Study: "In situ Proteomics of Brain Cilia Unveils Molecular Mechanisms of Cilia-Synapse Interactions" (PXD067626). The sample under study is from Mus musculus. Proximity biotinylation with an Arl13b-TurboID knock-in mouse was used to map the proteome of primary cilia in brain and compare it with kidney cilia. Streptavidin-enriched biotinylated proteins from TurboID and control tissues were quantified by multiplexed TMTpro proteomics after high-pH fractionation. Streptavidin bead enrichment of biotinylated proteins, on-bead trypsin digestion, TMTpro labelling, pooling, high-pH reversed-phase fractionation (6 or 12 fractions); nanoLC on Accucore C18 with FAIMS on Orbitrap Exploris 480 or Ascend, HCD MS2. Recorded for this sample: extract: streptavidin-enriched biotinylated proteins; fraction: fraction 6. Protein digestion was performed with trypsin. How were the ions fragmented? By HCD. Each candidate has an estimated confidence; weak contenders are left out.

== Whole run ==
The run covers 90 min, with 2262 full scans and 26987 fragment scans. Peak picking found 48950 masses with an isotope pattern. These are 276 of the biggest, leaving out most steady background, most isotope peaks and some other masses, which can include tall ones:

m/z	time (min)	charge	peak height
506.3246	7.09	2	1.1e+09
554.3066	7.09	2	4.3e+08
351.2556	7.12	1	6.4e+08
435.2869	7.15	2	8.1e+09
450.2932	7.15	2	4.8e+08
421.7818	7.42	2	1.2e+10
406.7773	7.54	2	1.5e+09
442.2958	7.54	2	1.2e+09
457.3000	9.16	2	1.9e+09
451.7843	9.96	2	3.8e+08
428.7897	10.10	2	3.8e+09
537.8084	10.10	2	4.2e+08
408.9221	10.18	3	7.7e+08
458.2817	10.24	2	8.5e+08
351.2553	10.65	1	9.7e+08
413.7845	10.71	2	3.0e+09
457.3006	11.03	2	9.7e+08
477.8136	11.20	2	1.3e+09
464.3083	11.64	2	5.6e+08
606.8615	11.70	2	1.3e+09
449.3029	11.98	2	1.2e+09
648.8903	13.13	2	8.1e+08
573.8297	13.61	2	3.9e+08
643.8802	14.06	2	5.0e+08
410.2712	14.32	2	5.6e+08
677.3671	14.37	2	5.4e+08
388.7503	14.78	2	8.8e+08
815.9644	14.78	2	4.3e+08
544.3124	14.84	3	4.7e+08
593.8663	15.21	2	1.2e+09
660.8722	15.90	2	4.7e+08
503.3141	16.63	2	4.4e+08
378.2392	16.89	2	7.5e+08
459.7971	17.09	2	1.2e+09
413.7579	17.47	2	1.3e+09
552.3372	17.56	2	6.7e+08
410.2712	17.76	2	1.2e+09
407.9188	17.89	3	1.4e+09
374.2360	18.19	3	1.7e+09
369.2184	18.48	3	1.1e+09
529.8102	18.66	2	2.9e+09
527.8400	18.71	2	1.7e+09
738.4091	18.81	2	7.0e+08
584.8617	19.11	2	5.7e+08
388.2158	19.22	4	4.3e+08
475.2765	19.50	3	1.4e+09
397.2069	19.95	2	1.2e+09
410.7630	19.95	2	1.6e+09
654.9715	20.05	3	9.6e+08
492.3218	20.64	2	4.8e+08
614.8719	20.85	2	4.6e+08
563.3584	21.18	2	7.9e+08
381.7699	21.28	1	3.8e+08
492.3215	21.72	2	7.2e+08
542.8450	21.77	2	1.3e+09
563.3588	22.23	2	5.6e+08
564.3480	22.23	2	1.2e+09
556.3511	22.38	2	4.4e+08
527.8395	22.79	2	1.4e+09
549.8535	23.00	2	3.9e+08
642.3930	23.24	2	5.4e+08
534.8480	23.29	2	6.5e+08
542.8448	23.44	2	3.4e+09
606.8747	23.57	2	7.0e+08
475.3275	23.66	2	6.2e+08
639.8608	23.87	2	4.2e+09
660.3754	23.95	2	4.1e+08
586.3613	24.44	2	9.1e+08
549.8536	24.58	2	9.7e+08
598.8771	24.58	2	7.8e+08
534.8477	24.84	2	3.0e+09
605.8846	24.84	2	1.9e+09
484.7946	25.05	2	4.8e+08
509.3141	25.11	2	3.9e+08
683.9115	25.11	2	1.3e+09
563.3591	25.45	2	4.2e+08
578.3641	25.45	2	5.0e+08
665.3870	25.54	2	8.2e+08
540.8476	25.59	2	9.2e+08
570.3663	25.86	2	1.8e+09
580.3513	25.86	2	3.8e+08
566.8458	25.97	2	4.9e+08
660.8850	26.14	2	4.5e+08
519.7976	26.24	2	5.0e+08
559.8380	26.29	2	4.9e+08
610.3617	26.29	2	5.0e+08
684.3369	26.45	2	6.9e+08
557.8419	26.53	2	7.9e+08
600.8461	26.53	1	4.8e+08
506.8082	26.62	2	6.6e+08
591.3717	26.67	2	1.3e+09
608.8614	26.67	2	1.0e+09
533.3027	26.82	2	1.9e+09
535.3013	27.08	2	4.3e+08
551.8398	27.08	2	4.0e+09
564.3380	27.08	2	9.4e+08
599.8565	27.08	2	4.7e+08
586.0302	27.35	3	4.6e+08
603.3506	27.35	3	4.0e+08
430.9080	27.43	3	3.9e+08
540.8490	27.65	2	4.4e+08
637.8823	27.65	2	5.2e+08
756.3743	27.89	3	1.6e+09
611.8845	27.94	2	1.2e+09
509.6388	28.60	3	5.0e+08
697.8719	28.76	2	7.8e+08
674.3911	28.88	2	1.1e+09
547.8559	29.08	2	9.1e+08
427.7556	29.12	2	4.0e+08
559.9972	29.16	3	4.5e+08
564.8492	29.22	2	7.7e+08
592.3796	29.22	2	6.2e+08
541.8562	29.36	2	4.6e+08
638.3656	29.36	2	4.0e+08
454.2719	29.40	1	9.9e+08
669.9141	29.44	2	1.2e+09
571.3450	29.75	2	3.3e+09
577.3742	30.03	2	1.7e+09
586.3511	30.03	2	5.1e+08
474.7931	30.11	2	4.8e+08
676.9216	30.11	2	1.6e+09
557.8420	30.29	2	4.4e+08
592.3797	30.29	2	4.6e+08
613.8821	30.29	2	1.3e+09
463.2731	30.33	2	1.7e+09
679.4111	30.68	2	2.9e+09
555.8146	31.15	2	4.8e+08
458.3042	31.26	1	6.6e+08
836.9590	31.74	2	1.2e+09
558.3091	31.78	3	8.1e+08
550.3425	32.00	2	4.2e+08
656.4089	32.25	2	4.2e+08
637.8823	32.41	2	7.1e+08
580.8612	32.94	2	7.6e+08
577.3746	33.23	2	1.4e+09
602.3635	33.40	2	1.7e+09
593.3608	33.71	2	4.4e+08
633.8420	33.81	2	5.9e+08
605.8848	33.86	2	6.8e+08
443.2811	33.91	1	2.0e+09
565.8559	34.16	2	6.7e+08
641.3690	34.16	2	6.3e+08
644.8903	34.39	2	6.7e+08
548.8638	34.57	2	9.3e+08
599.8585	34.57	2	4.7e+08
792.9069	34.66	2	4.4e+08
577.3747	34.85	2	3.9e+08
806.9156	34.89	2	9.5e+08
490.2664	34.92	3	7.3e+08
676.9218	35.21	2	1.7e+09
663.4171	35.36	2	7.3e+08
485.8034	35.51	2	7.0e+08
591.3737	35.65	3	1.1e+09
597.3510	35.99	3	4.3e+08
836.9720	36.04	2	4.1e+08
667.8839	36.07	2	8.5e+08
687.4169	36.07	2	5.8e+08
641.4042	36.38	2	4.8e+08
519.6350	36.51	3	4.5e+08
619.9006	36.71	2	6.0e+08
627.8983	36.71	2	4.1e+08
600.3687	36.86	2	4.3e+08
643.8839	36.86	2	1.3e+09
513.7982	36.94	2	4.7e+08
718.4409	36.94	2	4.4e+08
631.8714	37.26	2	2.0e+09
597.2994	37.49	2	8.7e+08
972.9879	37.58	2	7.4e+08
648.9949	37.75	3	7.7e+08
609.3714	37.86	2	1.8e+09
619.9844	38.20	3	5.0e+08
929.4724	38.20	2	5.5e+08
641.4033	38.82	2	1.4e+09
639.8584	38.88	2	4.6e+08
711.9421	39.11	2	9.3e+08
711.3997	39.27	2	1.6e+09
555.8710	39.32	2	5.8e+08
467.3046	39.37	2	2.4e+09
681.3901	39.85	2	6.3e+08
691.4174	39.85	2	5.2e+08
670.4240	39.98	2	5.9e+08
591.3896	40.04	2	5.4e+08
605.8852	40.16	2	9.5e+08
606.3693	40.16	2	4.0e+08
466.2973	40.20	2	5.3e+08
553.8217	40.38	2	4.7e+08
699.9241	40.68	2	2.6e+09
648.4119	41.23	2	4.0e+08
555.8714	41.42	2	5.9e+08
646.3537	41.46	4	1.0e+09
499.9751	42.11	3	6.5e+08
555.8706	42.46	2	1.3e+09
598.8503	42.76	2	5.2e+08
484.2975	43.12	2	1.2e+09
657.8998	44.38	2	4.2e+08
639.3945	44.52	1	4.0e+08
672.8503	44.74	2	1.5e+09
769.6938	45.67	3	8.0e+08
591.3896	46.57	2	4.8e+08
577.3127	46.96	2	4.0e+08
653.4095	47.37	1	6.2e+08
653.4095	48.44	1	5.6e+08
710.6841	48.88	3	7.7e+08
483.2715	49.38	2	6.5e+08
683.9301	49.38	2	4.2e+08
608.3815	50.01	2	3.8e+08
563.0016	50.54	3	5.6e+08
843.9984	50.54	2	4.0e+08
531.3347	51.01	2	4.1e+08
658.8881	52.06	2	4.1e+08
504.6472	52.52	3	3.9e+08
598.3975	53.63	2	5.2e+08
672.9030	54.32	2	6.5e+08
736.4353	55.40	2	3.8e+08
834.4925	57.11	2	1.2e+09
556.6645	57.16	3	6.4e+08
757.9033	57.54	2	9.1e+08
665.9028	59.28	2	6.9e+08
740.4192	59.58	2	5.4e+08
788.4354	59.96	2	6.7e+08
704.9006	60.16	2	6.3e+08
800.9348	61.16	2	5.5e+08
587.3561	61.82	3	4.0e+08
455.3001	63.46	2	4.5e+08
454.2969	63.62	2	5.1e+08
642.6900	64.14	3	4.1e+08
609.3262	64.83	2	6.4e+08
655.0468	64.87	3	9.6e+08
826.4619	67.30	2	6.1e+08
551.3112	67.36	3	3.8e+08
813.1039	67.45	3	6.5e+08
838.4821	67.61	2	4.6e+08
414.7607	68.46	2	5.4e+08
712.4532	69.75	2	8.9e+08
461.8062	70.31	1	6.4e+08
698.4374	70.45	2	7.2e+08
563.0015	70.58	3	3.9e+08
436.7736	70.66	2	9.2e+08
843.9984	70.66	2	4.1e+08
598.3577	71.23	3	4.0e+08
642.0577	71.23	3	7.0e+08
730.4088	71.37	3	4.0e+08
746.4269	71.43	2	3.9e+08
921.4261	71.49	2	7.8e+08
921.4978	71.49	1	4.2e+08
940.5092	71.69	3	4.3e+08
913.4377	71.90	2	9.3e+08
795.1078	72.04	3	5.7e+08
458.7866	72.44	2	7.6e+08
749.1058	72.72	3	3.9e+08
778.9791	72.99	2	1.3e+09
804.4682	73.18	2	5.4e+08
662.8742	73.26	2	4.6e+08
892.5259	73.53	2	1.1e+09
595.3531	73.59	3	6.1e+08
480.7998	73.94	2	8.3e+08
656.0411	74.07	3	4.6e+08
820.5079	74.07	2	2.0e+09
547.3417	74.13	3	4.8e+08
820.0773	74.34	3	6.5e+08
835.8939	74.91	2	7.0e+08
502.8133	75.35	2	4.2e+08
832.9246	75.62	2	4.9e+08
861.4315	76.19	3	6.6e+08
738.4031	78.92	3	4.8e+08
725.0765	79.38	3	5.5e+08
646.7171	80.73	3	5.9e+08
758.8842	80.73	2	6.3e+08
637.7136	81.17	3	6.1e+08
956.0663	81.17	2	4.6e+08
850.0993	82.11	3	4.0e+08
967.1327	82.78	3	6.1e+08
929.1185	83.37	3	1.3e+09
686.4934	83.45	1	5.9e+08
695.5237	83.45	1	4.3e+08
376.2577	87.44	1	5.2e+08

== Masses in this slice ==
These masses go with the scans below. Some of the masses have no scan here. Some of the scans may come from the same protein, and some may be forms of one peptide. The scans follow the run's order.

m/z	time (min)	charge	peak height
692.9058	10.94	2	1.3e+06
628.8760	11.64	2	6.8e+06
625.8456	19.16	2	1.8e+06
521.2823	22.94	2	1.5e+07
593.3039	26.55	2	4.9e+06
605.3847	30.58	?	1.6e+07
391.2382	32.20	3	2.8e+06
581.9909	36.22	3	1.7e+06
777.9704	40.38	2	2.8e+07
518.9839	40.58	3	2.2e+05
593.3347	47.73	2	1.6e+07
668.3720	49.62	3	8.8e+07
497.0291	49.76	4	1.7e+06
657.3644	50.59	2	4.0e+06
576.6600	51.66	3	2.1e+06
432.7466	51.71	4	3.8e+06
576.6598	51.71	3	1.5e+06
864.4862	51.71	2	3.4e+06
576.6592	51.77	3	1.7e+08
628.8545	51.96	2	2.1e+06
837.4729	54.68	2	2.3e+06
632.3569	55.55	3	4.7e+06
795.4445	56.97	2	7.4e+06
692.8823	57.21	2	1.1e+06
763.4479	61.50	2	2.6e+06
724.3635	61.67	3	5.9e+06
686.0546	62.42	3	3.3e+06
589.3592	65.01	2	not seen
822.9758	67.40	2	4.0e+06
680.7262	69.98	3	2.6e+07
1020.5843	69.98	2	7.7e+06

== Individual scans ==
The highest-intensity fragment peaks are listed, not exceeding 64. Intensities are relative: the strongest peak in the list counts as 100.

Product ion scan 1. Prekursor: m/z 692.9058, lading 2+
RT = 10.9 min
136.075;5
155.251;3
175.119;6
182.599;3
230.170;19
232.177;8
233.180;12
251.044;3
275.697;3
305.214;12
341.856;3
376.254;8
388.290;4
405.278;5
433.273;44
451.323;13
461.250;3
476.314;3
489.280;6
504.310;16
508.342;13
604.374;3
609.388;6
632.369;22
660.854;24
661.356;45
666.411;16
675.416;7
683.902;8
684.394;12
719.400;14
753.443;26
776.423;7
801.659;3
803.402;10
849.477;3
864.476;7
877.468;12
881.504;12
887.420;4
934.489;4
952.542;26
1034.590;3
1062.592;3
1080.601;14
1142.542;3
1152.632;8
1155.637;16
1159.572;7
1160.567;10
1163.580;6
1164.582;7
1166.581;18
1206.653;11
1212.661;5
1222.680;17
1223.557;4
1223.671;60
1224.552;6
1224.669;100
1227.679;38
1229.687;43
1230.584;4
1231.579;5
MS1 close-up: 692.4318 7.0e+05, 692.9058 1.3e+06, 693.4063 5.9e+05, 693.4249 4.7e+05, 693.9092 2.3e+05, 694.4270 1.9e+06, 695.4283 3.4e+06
Peak labels: y1 at 451.323, y2 at 508.342, y3 at 609.388, y4 at 666.411, y5 at 753.443, y6 at 881.504, y7 at 952.542, b1 at 433.273, b2 at 504.310, b3 at 632.369, b4 at 719.400, b5 at 776.423, b6 at 877.468, b7 at 934.489, y6-NH3 at 864.476, a1 at 405.278, a2 at 476.314, a3 at 604.374, a6 at 849.477, parent-H2O²⁺ at 683.902, parent-NH3²⁺ at 684.394, intact tag at 305.214
Likeliest peptide: (tmtpro)-QAQSGTGK(tmtpro) (prob. 0.99)

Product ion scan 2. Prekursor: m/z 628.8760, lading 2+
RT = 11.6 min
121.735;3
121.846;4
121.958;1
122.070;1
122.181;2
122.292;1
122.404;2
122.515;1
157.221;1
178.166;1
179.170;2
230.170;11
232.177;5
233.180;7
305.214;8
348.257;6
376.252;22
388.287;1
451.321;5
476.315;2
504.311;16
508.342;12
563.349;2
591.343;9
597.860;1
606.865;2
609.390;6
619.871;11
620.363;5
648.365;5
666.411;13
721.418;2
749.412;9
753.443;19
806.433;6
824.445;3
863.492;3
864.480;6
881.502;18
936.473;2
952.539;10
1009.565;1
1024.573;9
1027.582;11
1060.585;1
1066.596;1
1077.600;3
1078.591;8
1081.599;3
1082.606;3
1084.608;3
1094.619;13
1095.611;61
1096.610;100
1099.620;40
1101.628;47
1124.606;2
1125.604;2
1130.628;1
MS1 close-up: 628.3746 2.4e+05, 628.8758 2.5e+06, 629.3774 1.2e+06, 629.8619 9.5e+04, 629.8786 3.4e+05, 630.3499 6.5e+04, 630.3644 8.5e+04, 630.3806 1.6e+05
Against scan 1, this peptide measures about 128.06 Da lighter. Recurring here: scan 1's y1, y2, y3, y4, y5 and y6. Shifted by that mass: scan 1's b2 to 376.252 (b1 here), b3 to 504.311 (b2 here), b4 to 591.343 (b3 here), b5 to 648.365 (b4 here), b6 to 749.412 (b5 here).
Peak labels: y1 at 451.321, y2 at 508.342, y3 at 609.390, y4 at 666.411, y5 at 753.443, y6 at 881.502, b1 at 376.252, b2 at 504.311, b3 at 591.343, b4 at 648.365, b5 at 749.412, b6 at 806.433, y6-H2O at 863.492, y6-NH3 at 864.480, a1 at 348.257, a2 at 476.315, a3 at 563.349, a5 at 721.418, parent-H2O²⁺ at 619.871, parent-NH3²⁺ at 620.363, intact tag at 305.214
Likeliest peptide: (tmtpro)-AQSGTGK(tmtpro) (prob. 0.99)

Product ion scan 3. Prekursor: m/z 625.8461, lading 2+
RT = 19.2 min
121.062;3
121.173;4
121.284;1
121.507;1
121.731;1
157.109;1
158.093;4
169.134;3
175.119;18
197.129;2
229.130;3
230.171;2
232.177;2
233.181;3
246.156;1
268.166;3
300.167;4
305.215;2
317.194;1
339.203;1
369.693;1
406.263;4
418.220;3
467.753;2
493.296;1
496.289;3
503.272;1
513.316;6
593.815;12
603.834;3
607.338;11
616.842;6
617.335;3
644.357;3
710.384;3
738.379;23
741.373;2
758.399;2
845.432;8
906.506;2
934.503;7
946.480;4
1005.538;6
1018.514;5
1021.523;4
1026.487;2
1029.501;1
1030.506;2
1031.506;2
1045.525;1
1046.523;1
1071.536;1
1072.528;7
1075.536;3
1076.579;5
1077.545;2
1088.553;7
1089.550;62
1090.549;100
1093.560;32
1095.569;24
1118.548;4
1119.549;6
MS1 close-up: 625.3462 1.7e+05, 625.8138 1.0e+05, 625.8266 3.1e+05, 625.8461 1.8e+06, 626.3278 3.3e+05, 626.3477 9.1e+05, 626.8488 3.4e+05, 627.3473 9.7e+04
Peak labels: y1 at 175.119, y2 at 246.156, y3 at 317.194, y5 at 513.316, y6 at 644.357, y7 at 758.399, y8 at 845.432, b1 at 406.263, b2 at 493.296, b3 at 607.338, b4 at 738.379, b6 at 934.503, b7 at 1005.538, b8 at 1076.579, y1-H2O at 157.109, y1-NH3 at 158.093, y2-NH3 at 229.130, y3-NH3 at 300.167, y5-NH3 at 496.289, y7-NH3 at 741.373, a4 at 710.384, a6 at 906.506, parent-H2O²⁺ at 616.842, parent-NH3²⁺ at 617.335, internal PVA at 268.166, internal PVAA at 339.203, intact tag at 305.215
Likeliest peptide: (tmtpro)-TSNMPVAAR (prob. 0.99)

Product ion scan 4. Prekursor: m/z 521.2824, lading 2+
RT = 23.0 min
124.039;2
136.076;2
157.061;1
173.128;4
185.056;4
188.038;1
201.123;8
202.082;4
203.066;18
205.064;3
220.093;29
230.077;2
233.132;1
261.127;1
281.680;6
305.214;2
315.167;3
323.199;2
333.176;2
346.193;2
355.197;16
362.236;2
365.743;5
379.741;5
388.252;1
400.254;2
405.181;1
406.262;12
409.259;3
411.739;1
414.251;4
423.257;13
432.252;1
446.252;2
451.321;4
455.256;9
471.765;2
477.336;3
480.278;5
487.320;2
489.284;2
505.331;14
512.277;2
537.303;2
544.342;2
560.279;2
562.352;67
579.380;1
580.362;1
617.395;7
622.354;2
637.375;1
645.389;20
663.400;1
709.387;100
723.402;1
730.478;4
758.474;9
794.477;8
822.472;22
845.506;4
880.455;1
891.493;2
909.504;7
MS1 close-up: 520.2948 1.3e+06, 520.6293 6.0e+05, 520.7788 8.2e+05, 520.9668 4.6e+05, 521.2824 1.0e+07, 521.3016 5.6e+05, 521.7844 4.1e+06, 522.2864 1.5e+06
Peak labels: y2 at 220.093, y3 at 333.176, b1 at 406.262, b2 at 505.331, b3 at 562.352, b4 at 709.387, b5 at 822.472, b6 at 909.504, y2-H2O at 202.082, y2-NH3 at 203.066, y3-H2O at 315.167, b2-H2O at 487.320, b3-H2O at 544.342, b4-CH4SO at 645.389, b5-CH4SO at 758.474, b6-CH4SO at 845.506, b6-H2O at 891.493, a2 at 477.336, a5 at 794.477, parent-CH4SO²⁺ at 489.284, parent-H2O²⁺ at 512.277, internal LS-CO at 173.128, internal LS at 201.123, internal GM(ox) at 205.064, internal M(ox)L-CO at 233.132, internal M(ox)L at 261.127, internal GM(ox)LS at 405.181, intact tag at 305.214
Likeliest peptide: (tmtpro)-TVGM(ox)LSN (prob. 0.99)

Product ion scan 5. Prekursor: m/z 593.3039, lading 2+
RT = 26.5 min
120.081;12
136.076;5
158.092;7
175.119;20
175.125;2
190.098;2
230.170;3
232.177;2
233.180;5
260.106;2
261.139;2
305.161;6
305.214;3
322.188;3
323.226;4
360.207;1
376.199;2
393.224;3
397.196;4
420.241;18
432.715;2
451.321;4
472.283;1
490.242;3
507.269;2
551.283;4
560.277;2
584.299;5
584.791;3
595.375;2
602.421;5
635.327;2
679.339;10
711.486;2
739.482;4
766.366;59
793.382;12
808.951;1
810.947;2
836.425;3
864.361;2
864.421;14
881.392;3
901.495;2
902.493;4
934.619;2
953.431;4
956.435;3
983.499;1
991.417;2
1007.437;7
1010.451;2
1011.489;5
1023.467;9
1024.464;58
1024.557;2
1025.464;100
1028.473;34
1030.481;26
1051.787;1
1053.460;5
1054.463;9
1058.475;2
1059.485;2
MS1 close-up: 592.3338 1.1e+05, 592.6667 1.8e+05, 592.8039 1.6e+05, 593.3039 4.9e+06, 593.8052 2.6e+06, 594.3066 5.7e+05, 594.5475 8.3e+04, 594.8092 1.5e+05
Peak labels: y1 at 175.119, y2 at 322.188, y3 at 393.224, y4 at 507.269, y5 at 635.327, y6 at 766.366, b1 at 420.241, b2 at 551.283, b3 at 679.339, b4 at 793.382, b5 at 864.421, b6 at 1011.489, y1-NH3 at 158.092, y2-NH3 at 305.161, y3-NH3 at 376.199, y4-NH3 at 490.242, a5 at 836.425, a6 at 983.499, parent-H2O²⁺ at 584.299, parent-NH3²⁺ at 584.791, imm F at 120.081, intact tag at 305.214
Likeliest peptide: (tmtpro)-DMQNAFR (prob. 0.99)

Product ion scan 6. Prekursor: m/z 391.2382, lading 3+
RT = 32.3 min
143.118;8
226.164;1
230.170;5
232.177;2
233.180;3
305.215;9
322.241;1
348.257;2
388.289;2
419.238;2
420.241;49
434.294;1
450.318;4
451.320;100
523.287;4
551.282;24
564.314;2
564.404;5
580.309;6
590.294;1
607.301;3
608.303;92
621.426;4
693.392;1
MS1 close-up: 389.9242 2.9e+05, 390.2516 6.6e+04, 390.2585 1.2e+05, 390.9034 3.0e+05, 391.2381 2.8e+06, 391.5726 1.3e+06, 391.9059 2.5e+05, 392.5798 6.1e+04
Peak labels: y1 at 451.320, y1²⁺ at 226.164, y2 at 564.404, y3 at 621.426, b5 at 551.282, b6 at 608.303, y1-NH3 at 434.294, b6-H2O at 590.294, a5 at 523.287, a6 at 580.309, intact tag at 305.215
Likeliest peptide: (ac)-PSQVPGLK(tmtpro) (prob. 0.35)

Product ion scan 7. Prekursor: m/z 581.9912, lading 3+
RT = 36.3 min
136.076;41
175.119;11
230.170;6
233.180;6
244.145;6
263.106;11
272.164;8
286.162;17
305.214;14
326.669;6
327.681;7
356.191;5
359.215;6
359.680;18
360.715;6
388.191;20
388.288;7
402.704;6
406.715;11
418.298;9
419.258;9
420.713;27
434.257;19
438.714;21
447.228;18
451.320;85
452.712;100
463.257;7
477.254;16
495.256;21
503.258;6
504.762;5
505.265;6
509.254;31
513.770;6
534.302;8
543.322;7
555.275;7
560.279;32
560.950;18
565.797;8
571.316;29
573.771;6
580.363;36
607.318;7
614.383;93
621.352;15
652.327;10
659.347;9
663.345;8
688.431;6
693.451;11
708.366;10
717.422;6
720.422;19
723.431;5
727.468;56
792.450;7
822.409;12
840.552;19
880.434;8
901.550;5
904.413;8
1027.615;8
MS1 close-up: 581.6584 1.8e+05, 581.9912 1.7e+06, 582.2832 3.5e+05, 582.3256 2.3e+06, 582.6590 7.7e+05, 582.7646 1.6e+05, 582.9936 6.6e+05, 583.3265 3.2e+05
Peak labels: y1 at 451.320, y2 at 614.383, y3 at 727.468, y4 at 840.552, b1 at 434.257, b2 at 571.316, b2²⁺ at 286.162, b3²⁺ at 359.680, b4²⁺ at 388.191, b5 at 904.413, b5²⁺ at 452.712, b6²⁺ at 509.254, b7²⁺ at 565.797, a2 at 543.322, imm Y at 136.076, intact tag at 305.214
Likeliest peptide: (tmtpro)-EHM(ox)GEILYK(tmtpro) (prob. 0.99)

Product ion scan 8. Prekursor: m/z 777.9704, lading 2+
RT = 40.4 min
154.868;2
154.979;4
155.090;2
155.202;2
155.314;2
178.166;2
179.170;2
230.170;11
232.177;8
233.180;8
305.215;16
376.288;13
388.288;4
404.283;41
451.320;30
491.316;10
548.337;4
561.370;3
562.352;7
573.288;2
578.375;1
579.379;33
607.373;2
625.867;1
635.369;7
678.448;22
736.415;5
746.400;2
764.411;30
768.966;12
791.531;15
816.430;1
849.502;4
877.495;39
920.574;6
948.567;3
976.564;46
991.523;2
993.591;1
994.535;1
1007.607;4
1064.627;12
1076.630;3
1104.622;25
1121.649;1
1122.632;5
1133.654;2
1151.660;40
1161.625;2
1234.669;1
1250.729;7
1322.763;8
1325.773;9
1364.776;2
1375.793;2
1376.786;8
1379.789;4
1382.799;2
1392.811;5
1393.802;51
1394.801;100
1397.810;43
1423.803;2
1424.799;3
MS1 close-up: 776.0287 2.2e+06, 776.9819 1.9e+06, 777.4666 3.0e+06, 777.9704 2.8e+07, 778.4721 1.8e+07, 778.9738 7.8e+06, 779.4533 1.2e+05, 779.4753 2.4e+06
Peak labels: y1 at 451.320, y2 at 579.379, y3 at 678.448, y4 at 791.531, y5 at 920.574, y6 at 1007.607, y7 at 1064.627, y8 at 1151.660, b1 at 404.283, b2 at 491.316, b3 at 548.337, b4 at 635.369, b5 at 764.411, b6 at 877.495, b7 at 976.564, b8 at 1104.622, y2-H2O at 561.370, y2-NH3 at 562.352, y8-H2O at 1133.654, b5-H2O at 746.400, a1 at 376.288, a4 at 607.373, a5 at 736.415, a6 at 849.502, a7 at 948.567, a8 at 1076.630, parent-H2O²⁺ at 768.966, intact tag at 305.215
Likeliest peptide: (tmtpro)-VSGSELVQK(tmtpro) (prob. 0.99)

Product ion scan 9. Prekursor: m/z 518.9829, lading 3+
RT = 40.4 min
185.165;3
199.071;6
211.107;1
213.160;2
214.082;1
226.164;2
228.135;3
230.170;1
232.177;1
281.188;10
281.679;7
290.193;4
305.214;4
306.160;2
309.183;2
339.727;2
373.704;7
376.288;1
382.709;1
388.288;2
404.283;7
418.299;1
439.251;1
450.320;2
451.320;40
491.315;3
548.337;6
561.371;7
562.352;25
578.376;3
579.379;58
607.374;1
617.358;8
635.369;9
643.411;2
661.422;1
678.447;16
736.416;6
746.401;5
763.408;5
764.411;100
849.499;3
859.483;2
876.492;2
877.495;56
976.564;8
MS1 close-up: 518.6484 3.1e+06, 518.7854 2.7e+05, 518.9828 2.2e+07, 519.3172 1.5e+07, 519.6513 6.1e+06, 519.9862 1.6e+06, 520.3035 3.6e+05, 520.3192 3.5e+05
The same neutral mass as scan 8, in a different charge state and at about the same time. The peaks in common include scan 8's b3, b4, b5, b6, b7, y1, y2 and y3.
Peak labels: y1 at 451.320, y1²⁺ at 226.164, y2 at 579.379, y2²⁺ at 290.193, y3 at 678.447, y3²⁺ at 339.727, b1 at 404.283, b2 at 491.315, b3 at 548.337, b4 at 635.369, b5 at 764.411, b6 at 877.495, b7 at 976.564, y2-H2O at 561.371, y2-NH3 at 562.352, y2-NH3²⁺ at 281.679, y3-NH3 at 661.422, b4-H2O at 617.358, b5-H2O at 746.401, b6-H2O at 859.483, a1 at 376.288, a4 at 607.374, a5 at 736.416, a6 at 849.499, internal LV-CO at 185.165, internal LV at 213.160, internal VQ at 228.135, intact tag at 305.214
Likeliest peptide: (tmtpro)-VSGSELVQK(tmtpro) (prob. 0.99)

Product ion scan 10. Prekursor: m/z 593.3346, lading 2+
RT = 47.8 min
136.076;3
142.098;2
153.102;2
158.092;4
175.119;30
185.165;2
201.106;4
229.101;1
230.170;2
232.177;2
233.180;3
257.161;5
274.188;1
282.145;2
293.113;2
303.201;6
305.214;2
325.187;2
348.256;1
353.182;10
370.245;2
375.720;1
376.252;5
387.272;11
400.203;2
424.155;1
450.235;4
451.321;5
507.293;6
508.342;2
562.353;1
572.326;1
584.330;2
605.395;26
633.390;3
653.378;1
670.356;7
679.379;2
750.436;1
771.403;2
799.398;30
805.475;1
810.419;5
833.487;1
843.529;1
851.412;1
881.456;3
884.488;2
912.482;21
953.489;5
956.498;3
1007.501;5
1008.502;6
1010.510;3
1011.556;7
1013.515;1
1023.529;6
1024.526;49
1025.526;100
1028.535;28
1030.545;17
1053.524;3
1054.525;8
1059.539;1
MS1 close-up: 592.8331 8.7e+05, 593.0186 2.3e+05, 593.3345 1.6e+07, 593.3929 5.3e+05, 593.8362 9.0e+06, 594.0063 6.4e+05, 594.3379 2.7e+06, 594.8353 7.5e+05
Peak labels: y1 at 175.119, y2 at 274.188, y3 at 387.272, y5 at 679.379, y6 at 810.419, b1 at 376.252, b2 at 507.293, b3 at 670.356, b4 at 799.398, b5 at 912.482, b6 at 1011.556, y1-NH3 at 158.092, y2-NH3 at 257.161, y3-NH3 at 370.245, a1 at 348.256, a4 at 771.403, a5 at 884.488, parent-H2O²⁺ at 584.330, internal MYE at 424.155, imm Y at 136.076, intact tag at 305.214
Likeliest peptide: (tmtpro)-AMYELVR (prob. 0.99)

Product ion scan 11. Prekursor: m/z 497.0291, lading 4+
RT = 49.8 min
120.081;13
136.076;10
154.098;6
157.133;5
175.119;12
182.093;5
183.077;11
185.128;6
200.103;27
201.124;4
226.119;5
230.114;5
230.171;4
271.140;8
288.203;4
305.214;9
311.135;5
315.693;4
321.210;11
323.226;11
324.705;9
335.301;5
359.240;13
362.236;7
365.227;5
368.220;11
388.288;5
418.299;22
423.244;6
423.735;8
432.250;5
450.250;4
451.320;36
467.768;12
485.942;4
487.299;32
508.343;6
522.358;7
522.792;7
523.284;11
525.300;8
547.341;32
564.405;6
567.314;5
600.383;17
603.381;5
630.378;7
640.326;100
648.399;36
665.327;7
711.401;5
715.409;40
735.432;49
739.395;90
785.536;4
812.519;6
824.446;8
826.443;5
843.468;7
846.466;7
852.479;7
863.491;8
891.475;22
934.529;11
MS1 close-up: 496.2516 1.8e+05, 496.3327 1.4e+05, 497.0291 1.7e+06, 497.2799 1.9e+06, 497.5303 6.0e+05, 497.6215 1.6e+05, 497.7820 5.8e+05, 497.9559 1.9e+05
Peak labels: y1 at 451.320, y2 at 508.343, y4 at 648.399, y4²⁺ at 324.705, y5 at 735.432, y5²⁺ at 368.220, y6 at 863.491, y6²⁺ at 432.250, y7 at 934.529, y7²⁺ at 467.768, y9²⁺ at 567.314, b1 at 362.236, b2 at 525.300, b3 at 640.326, b4 at 739.395, b5 at 852.479, y6-NH3 at 846.466, y6-H2O²⁺ at 423.244, y6-NH3²⁺ at 423.735, y8-H2O²⁺ at 522.792, y8-NH3²⁺ at 523.284, a4 at 711.401, internal IA-CO at 157.133, internal IA at 185.128, internal AQ at 200.103, internal AQA at 271.140, imm Y at 136.076, intact tag at 305.214
Likeliest peptide: (tmtpro)-GYDVIAQAQSGT(-h2o)GK(tmtpro) (prob. 0.85)

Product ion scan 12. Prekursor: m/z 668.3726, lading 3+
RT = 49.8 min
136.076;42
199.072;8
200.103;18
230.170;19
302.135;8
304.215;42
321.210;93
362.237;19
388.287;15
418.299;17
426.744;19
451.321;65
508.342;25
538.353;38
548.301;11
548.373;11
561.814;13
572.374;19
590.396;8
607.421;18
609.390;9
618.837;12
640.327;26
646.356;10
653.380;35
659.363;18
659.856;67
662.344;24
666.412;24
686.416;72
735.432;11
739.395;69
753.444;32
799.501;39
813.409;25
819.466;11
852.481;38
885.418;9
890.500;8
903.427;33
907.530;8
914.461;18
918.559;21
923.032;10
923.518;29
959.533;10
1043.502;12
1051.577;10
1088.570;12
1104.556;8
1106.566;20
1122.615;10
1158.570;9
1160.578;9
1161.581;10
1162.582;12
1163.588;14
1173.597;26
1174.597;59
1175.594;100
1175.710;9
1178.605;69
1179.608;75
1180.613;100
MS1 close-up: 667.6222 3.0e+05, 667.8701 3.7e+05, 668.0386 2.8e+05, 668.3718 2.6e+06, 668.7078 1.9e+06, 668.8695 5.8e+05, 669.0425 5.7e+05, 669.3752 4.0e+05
Against scan 11, this peptide measures about 18.01 Da heavier. Recurring here: scan 11's b1, b3, b4, b5, y1 and y2. Shifted by that mass: that scan's y4 to 666.412, y5 to 753.444.
Peak labels: y1 at 451.321, y2 at 508.342, y3 at 609.390, y4 at 666.412, y5 at 753.444, b1 at 362.237, b3 at 640.327, b4 at 739.395, b5 at 852.481, b6 at 923.518, b7 at 1051.577, b8 at 1122.615, y5-H2O at 735.432, imm Y at 136.076
Likeliest peptide: (tmtpro)-GYDVIAQAQSGTGK(tmtpro) (prob. 0.99)

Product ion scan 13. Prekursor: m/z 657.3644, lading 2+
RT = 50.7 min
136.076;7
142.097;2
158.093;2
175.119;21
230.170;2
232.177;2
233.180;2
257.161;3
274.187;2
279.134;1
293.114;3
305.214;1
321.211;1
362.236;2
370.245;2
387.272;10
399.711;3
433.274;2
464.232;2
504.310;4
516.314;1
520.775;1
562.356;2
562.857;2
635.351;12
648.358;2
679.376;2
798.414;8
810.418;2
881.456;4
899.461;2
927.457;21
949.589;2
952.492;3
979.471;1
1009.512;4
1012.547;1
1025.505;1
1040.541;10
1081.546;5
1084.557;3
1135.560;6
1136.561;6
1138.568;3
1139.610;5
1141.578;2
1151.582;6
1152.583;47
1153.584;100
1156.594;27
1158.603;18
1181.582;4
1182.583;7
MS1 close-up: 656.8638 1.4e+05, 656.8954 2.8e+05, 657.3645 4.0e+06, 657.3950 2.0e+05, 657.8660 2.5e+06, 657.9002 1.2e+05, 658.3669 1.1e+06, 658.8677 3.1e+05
Relative to scan 10, this peptide measures about 128.06 Da heavier. The peaks in common include scan 10's y1, y2, y3, y5 and y6. Shifted by that mass: that scan's b1 to 504.310 (b3 here), b2 to 635.351 (b4 here), b3 to 798.414 (b5 here), b4 to 927.457 (b6 here), b5 to 1040.541 (b7 here).
Peak labels: y1 at 175.119, y2 at 274.187, y3 at 387.272, y4 at 516.314, y5 at 679.376, y6 at 810.418, y7 at 881.456, y8 at 952.492, b1 at 362.236, b2 at 433.274, b3 at 504.310, b4 at 635.351, b5 at 798.414, b6 at 927.457, b7 at 1040.541, b8 at 1139.610, y1-NH3 at 158.093, y2-NH3 at 257.161, y3-NH3 at 370.245, a6 at 899.461, a7 at 1012.547, parent-H2O²⁺ at 648.358, imm Y at 136.076, intact tag at 305.214
Likeliest peptide: (tmtpro)-GAAMYELVR (prob. 0.99)

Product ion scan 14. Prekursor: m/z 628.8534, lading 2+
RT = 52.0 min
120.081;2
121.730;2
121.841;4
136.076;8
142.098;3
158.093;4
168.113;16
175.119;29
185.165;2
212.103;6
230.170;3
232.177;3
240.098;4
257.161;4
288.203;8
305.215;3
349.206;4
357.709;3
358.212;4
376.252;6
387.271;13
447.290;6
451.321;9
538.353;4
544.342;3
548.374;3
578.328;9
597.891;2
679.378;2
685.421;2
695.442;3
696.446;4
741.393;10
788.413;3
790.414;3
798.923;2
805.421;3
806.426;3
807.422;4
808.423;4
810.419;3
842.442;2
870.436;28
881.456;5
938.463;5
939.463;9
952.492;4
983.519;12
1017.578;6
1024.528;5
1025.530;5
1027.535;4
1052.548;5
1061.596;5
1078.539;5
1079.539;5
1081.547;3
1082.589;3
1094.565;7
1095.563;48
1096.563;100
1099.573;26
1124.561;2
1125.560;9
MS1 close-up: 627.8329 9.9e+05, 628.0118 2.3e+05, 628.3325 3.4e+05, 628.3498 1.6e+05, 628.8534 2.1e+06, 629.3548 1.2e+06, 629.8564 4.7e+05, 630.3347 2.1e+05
Relative to scan 13, the neutral mass is about 57.02 Da lighter. Shared peaks include scan 13's y1, y3, y5, y6 and y7. Shifted by that mass: that scan's b2 to 376.252 (b1 here), b3 to 447.290 (b2 here), b4 to 578.328 (b3 here), b5 to 741.393 (b4 here), b6 to 870.436 (b5 here).
Peak labels: y1 at 175.119, y3 at 387.271, y5 at 679.378, y6 at 810.419, y7 at 881.456, b1 at 376.252, b2 at 447.290, b3 at 578.328, b4 at 741.393, b5 at 870.436, b6 at 983.519, b7 at 1082.589, y1-NH3 at 158.093, y2-NH3 at 257.161, a5 at 842.442, imm Y at 136.076, intact tag at 305.215
Likeliest peptide: (tmtpro)-AAMYELVR (prob. 0.99)

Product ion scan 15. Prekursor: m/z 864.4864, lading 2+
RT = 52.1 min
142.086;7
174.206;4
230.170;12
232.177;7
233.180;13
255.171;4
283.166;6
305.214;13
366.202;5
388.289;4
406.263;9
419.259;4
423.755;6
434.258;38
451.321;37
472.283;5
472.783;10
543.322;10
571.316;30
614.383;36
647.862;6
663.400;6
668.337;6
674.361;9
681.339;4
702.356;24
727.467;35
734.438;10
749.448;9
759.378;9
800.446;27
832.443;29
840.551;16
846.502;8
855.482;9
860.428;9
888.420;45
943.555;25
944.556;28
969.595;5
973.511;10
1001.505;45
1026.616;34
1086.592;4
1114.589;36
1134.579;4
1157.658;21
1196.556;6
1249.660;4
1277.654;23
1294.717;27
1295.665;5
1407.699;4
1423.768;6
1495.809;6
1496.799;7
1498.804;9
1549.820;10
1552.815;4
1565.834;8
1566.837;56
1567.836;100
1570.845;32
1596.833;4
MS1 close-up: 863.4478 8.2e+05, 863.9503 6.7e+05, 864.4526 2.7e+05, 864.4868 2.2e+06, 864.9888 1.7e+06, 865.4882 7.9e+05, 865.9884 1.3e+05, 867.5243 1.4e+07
Compared with scan 7, the neutral mass is about 15.99 Da lighter. Shared peaks include that scan's b1, b2, y1, y2, y3 and y4. Moved by the same mass: scan 7's b5 to 888.420.
Peak labels: y1 at 451.321, y2 at 614.383, y3 at 727.467, y4 at 840.551, y5 at 969.595, y6 at 1026.616, y7 at 1157.658, y8 at 1294.717, y8²⁺ at 647.862, b1 at 434.258, b2 at 571.316, b3 at 702.356, b4 at 759.378, b5 at 888.420, b6 at 1001.505, b7 at 1114.589, b8 at 1277.654, a1 at 406.263, a2 at 543.322, a3 at 674.361, a5 at 860.428, a6 at 973.511, a7 at 1086.592, a8 at 1249.660, parent-H2O²⁺ at 855.482, intact tag at 305.214
Likeliest peptide: (tmtpro)-EHMGEILYK(tmtpro) (prob. 0.99)

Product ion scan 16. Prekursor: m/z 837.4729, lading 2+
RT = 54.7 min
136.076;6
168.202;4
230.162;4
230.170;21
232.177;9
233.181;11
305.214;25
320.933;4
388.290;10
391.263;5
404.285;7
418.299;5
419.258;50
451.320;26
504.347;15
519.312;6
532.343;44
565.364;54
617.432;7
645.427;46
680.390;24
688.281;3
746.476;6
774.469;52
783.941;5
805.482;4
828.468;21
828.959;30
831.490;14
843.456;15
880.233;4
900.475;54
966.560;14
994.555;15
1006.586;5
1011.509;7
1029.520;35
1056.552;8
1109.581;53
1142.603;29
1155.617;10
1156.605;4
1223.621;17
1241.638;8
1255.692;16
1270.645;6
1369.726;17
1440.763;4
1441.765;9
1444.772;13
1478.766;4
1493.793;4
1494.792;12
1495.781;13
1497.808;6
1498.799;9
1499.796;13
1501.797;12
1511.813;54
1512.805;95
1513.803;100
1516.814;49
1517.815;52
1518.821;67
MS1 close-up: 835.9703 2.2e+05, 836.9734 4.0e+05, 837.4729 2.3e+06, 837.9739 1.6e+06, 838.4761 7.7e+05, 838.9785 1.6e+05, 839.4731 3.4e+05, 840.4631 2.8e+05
Peak labels: y1 at 451.320, y2 at 565.364, y3 at 680.390, y4 at 843.456, y5 at 900.475, y6 at 1029.520, y7 at 1142.603, y8 at 1255.692, b1 at 419.258, b2 at 532.343, b3 at 645.427, b4 at 774.469, b5 at 831.490, b6 at 994.555, b7 at 1109.581, b8 at 1223.621, y6-H2O at 1011.509, a1 at 391.263, a2 at 504.347, a3 at 617.432, a4 at 746.476, a6 at 966.560, parent-H2O²⁺ at 828.468, parent-NH3²⁺ at 828.959, imm Y at 136.076, intact tag at 305.214
Likeliest peptide: (tmtpro)-NLLEGYDNK(tmtpro) (prob. 0.99)

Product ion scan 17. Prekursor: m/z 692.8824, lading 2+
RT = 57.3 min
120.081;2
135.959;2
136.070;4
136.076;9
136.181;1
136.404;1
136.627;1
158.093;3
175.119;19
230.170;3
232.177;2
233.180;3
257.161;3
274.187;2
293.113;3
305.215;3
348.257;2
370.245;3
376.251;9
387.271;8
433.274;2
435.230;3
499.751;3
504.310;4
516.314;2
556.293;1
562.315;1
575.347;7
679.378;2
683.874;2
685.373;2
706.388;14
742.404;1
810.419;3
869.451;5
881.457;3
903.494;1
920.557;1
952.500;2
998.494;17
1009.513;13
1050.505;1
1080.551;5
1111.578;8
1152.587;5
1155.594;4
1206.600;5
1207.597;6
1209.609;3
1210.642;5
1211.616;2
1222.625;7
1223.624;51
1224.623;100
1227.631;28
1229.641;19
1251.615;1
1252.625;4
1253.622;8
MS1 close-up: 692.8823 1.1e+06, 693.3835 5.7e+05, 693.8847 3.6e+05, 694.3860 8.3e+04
Compared with scan 13, the neutral mass is about 71.04 Da heavier. Shared peaks include scan 13's y1, y2, y3, y4, y5, y6, y7 and y8. Moved by the same mass: scan 13's b1 to 433.274 (b2 here), b2 to 504.310 (b3 here), b3 to 575.347 (b4 here), b4 to 706.388 (b5 here), b5 to 869.451 (b6 here).
Peak labels: y1 at 175.119, y2 at 274.187, y3 at 387.271, y4 at 516.314, y5 at 679.378, y6 at 810.419, y7 at 881.457, y8 at 952.500, y9 at 1009.513, b1 at 376.251, b2 at 433.274, b3 at 504.310, b4 at 575.347, b5 at 706.388, b6 at 869.451, b7 at 998.494, b8 at 1111.578, b9 at 1210.642, y1-NH3 at 158.093, y2-NH3 at 257.161, y3-NH3 at 370.245, a1 at 348.257, parent-H2O²⁺ at 683.874, imm Y at 136.076, intact tag at 305.215
Likeliest peptide: (tmtpro)-AGAAMYELVR (prob. 0.99)

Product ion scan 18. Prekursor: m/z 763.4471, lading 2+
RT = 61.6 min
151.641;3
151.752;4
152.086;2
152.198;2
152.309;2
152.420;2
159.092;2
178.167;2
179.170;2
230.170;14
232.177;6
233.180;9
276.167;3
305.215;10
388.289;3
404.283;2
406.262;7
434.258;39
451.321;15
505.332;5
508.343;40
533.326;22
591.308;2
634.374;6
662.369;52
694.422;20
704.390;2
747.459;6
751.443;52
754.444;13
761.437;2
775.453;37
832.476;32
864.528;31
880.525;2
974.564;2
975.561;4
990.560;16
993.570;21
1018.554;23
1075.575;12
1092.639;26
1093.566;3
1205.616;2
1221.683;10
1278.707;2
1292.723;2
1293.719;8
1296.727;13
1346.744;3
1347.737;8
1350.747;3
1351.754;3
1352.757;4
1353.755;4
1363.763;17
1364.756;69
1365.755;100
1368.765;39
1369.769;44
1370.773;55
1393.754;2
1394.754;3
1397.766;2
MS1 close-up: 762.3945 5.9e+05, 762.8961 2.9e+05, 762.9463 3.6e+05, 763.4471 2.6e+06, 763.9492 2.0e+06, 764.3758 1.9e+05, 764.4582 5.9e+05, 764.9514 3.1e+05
Peak labels: y1 at 451.321, y2 at 508.343, y3 at 694.422, y4 at 751.443, y5 at 864.528, y6 at 993.570, y7 at 1092.639, b1 at 434.258, b2 at 533.326, b3 at 662.369, b4 at 775.453, b5 at 832.476, b6 at 1018.554, b7 at 1075.575, y6-H2O at 975.561, a1 at 406.262, a2 at 505.332, a3 at 634.374, a4 at 747.459, a6 at 990.560, parent-H2O²⁺ at 754.444, imm W at 159.092, intact tag at 305.215
Likeliest peptide: (tmtpro)-EVELGWGK(tmtpro) (prob. 0.99)

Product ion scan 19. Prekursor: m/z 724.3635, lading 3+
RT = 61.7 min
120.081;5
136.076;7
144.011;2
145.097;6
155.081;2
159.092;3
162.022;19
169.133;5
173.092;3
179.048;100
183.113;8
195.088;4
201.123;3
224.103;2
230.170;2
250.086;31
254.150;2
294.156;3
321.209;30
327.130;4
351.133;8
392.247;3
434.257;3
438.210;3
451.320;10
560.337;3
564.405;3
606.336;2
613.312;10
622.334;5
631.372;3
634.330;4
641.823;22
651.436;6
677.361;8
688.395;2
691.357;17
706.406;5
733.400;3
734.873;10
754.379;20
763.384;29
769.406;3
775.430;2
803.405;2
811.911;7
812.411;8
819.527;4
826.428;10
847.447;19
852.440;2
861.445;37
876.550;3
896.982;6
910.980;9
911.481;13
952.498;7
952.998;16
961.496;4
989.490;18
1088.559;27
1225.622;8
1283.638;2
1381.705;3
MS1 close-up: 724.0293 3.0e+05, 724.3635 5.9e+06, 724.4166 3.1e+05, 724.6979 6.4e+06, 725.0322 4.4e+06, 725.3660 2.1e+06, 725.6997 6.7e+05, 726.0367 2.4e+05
Peak labels: y1 at 179.048, y2 at 250.086, y3 at 351.133, b1 at 434.257, b3 at 622.334, b4 at 769.406, b5 at 826.428, b6 at 989.490, b7 at 1088.559, b8 at 1225.622, b8²⁺ at 613.312, b9²⁺ at 641.823, b10 at 1381.705, b10²⁺ at 691.357, b11²⁺ at 734.873, b12²⁺ at 763.384, b13²⁺ at 811.911, b14²⁺ at 861.445, b15²⁺ at 910.980, b16²⁺ at 961.496, b12-H2O²⁺ at 754.379, b14-H2O²⁺ at 852.440, b16-H2O²⁺ at 952.498, internal TA-CO at 145.097, internal GP at 155.081, internal TA at 173.092, internal VT-H2O at 183.113, internal HG at 195.088, internal VT at 201.123, internal GPV at 254.150, internal VHG at 294.156, imm F at 120.081, imm Y at 136.076, b13²⁺ iso1 at 812.411, b15²⁺ iso1 at 911.481
Likeliest peptide: (tmtpro)-ESTFGYVHGVSGPVVTAC(cam) (prob. 0.99)

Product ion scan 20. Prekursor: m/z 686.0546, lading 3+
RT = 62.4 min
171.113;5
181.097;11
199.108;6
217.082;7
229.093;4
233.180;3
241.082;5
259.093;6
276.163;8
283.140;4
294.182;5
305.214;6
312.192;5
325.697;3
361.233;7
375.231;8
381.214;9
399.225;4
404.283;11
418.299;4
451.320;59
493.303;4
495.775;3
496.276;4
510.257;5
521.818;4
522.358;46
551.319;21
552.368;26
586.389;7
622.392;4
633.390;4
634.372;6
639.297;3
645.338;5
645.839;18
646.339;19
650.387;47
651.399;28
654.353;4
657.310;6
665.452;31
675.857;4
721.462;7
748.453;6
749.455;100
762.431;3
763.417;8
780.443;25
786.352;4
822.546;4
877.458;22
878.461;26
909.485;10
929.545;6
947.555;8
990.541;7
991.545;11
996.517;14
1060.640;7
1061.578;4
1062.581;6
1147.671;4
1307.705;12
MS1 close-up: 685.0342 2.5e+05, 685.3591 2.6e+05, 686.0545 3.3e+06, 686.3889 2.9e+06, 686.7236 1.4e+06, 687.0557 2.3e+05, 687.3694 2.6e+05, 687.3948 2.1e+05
Peak labels: y1 at 451.320, y2 at 522.358, y3 at 651.399, y4 at 780.443, y5 at 909.485, y6 at 996.517, y9 at 1307.705, y9²⁺ at 654.353, b1 at 404.283, b2 at 551.319, b3 at 650.387, b4 at 749.455, b6 at 947.555, b7 at 1060.640, b8 at 1147.671, y3-H2O at 633.390, y3-NH3 at 634.372, y4-H2O at 762.431, y4-NH3 at 763.417, y9-NH3²⁺ at 645.839, b3-CH4SO at 586.389, b6-H2O at 929.545, a3 at 622.392, a4 at 721.462, internal PT-CO at 171.113, internal PT-H2O at 181.097, internal PT at 199.108, internal SE at 217.082, internal EE-H2O at 241.082, internal EE at 259.093, internal PTL-H2O at 294.182, internal PTL at 312.192, internal PTLS at 399.225, internal PTLSEE at 657.310, intact tag at 305.214, y9-NH3²⁺ iso1 at 646.339
Likeliest peptide: (tmtpro)-VM(ox)VVPTLSEEEAK(tmtpro) (prob. 0.99)

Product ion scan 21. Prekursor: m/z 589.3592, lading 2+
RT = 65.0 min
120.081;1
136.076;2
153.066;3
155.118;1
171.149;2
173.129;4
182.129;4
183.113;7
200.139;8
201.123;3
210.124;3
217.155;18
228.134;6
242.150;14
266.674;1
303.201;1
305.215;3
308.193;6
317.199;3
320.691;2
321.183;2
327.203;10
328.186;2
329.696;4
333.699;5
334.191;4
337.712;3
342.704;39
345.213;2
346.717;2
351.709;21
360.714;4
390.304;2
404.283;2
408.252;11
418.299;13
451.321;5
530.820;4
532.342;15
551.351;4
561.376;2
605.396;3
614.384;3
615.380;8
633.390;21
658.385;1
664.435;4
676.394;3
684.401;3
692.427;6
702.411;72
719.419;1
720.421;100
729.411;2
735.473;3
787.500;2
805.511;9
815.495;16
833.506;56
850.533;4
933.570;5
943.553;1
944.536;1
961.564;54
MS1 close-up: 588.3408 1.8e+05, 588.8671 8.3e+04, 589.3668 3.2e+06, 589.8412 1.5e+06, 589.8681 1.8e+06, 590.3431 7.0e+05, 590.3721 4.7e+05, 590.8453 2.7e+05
Peak labels: y2 at 217.155, y3 at 345.213, b1 at 418.299, b2 at 532.342, b3 at 633.390, b4 at 720.421, b5 at 833.506, b6 at 961.564, y3-H2O at 327.203, y3-NH3 at 328.186, b3-H2O at 615.380, b4-H2O at 702.411, b5-H2O at 815.495, b6-H2O at 943.553, b6-NH3 at 944.536, a1 at 390.304, a3 at 605.396, a4 at 692.427, a5 at 805.511, a6 at 933.570, internal SI-CO at 173.129, internal SI-H2O at 183.113, internal QV-CO at 200.139, internal SI at 201.123, internal QV at 228.134, internal IQ at 242.150, intact tag at 305.215
Likeliest peptide: (tmtpro)-LNTSIQVV (prob. 0.99)

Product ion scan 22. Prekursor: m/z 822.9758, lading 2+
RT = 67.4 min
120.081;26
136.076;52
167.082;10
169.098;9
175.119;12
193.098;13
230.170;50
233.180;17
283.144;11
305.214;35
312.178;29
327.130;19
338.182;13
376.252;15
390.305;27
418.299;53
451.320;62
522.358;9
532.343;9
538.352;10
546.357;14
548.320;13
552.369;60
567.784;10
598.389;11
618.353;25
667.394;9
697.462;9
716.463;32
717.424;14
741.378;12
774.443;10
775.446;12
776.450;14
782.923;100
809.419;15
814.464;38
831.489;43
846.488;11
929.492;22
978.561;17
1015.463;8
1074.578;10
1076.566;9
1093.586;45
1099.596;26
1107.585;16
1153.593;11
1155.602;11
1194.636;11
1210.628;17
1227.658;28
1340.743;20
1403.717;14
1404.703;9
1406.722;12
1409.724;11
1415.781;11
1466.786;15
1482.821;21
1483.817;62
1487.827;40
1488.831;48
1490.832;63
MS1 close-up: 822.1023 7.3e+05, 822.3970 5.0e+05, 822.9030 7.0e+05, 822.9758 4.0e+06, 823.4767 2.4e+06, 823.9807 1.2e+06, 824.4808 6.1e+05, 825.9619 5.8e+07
Peak labels: y1 at 451.320, y2 at 552.369, y3 at 667.394, y4 at 814.464, y5 at 929.492, y7 at 1099.596, y8 at 1227.658, b1 at 418.299, b2 at 546.357, b4 at 716.463, b5 at 831.489, b6 at 978.561, b7 at 1093.586, b8 at 1194.636, y8-NH3 at 1210.628, b7-NH3 at 1076.566, a1 at 390.305, imm F at 120.081, intact tag at 305.214
Likeliest peptide: (tmtpro)-IQGLDFDTK(tmtpro) (prob. 0.99)

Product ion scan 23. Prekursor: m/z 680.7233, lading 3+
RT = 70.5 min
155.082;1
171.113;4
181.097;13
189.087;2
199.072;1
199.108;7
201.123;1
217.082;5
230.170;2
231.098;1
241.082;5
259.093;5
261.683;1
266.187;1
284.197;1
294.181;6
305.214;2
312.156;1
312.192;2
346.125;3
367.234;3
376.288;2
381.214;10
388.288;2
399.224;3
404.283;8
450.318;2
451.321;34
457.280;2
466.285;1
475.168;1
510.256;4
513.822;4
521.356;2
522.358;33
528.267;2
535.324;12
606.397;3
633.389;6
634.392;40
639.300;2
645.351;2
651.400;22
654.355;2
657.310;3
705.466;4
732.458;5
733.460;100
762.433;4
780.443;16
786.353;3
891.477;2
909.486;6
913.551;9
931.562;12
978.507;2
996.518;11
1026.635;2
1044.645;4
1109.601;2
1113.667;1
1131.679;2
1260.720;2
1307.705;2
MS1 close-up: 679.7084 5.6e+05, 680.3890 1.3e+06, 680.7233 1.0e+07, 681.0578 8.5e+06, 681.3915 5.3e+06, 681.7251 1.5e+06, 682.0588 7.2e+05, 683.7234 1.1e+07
Compared with scan 20, this peptide measures about 15.99 Da lighter. Recurring here: scan 20's y1, y2, y3, y4, y5, y6, y9 and y9²⁺. Shifted by that mass: that scan's b2 to 535.324, b3 to 634.392, b4 to 733.460, b6 to 931.562, b7 to 1044.645.
Peak labels: y1 at 451.321, y2 at 522.358, y2²⁺ at 261.683, y3 at 651.400, y4 at 780.443, y5 at 909.486, y6 at 996.518, y7 at 1109.601, y9 at 1307.705, y9²⁺ at 654.355, b1 at 404.283, b2 at 535.324, b3 at 634.392, b4 at 733.460, b6 at 931.562, b7 at 1044.645, b8 at 1131.679, b9 at 1260.720, y3-H2O at 633.389, y4-H2O at 762.433, y5-H2O at 891.477, y6-H2O at 978.507, y9-H2O²⁺ at 645.351, b6-H2O at 913.551, b7-H2O at 1026.635, b8-H2O at 1113.667, a1 at 376.288, a3 at 606.397, a4 at 705.466, internal PT-CO at 171.113, internal PT-H2O at 181.097, internal SE-CO at 189.087, internal SE-H2O at 199.072, internal PT at 199.108, internal LS at 201.123, internal SE at 217.082, internal EE-CO at 231.098, internal EE-H2O at 241.082, internal EE at 259.093, internal PTL-H2O at 294.181, internal PTL at 312.192, internal SEE at 346.125, internal PTLS at 399.224, internal SEEE at 475.168, internal PTLSE at 528.267, internal PTLSEE at 657.310, intact tag at 305.214
Likeliest peptide: (tmtpro)-VMVVPTLSEEEAK(tmtpro) (prob. 0.99)

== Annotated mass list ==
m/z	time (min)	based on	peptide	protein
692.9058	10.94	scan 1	(tmtpro)-QAQSGTGK(tmtpro)	Eif4a2 (or a close relative)
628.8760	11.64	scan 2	(tmtpro)-AQSGTGK(tmtpro)	Eif4a2 (or a close relative)
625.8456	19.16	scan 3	(tmtpro)-TSNMPVAAR	Atp6v1a
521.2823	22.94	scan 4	(tmtpro)-TVGM(ox)LSN	Atp6v1a
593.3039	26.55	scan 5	(tmtpro)-DMQNAFR	Atp6v1a
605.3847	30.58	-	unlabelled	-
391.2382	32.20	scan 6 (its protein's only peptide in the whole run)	(ac)-PSQVPGLK(tmtpro) (only a guess)	Predicted gene, 38119 (A0A0A6YX29), if the peptide is right (rests on one peptide)
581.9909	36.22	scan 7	(tmtpro)-EHM(ox)GEILYK(tmtpro)	Atp6v1a
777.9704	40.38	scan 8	(tmtpro)-VSGSELVQK(tmtpro)	Psmc5
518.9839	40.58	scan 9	(tmtpro)-VSGSELVQK(tmtpro)	Psmc5
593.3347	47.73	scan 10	(tmtpro)-AMYELVR	Atp6v1a
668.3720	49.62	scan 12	(tmtpro)-GYDVIAQAQSGTGK(tmtpro)	Eif4a2 (or a close relative)
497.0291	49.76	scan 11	(tmtpro)-GYDVIAQAQSGT(-h2o)GK(tmtpro)	Eif4a2 (or a close relative)
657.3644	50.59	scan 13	(tmtpro)-GAAMYELVR	Atp6v1a
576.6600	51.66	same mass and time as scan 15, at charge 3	(tmtpro)-EHMGEILYK(tmtpro)	Atp6v1a
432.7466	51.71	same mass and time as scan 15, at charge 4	(tmtpro)-EHMGEILYK(tmtpro)	Atp6v1a
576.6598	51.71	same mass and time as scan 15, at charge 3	(tmtpro)-EHMGEILYK(tmtpro)	Atp6v1a
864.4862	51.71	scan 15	(tmtpro)-EHMGEILYK(tmtpro)	Atp6v1a
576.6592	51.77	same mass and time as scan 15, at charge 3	(tmtpro)-EHMGEILYK(tmtpro)	Atp6v1a
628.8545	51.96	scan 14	(tmtpro)-AAMYELVR	Atp6v1a
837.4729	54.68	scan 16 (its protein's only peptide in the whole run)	(tmtpro)-NLLEGYDNK(tmtpro)	Gabrg2 (rests on one peptide)
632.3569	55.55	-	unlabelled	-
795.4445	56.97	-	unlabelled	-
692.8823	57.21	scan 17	(tmtpro)-AGAAMYELVR	Atp6v1a
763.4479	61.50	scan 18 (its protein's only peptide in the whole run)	(tmtpro)-EVELGWGK(tmtpro)	Aifm3 (rests on one peptide)
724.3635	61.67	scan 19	(tmtpro)-ESTFGYVHGVSGPVVTAC(cam)	Atp6v1a
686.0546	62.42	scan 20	(tmtpro)-VM(ox)VVPTLSEEEAK(tmtpro)	Prdx6
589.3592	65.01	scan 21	(tmtpro)-LNTSIQVV	Eif4a2
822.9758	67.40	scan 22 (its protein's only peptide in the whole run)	(tmtpro)-IQGLDFDTK(tmtpro)	Ccdc88a (rests on one peptide)
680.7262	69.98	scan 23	(tmtpro)-VMVVPTLSEEEAK(tmtpro)	Prdx6
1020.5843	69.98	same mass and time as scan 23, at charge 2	(tmtpro)-VMVVPTLSEEEAK(tmtpro)	Prdx6

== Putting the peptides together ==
- Scans 1, 2, 11, 12 and 21: 4 peptides of Eukaryotic initiation factor 4A-II (Eif4a2, P10630). These scans cover residues 70-83 and 204-211 of its 407 residues. 3 of the peptides could also come from a close relative.
- Scans 3, 4, 5, 7, 10, 13, 14, 15, 17 and 19: 9 peptides of V-type proton ATPase catalytic subunit A (Atp6v1a, P50516). These scans cover residues 15-32, 35-44, 315-323, 537-543, 572-580 and 607-613 of its 617 residues.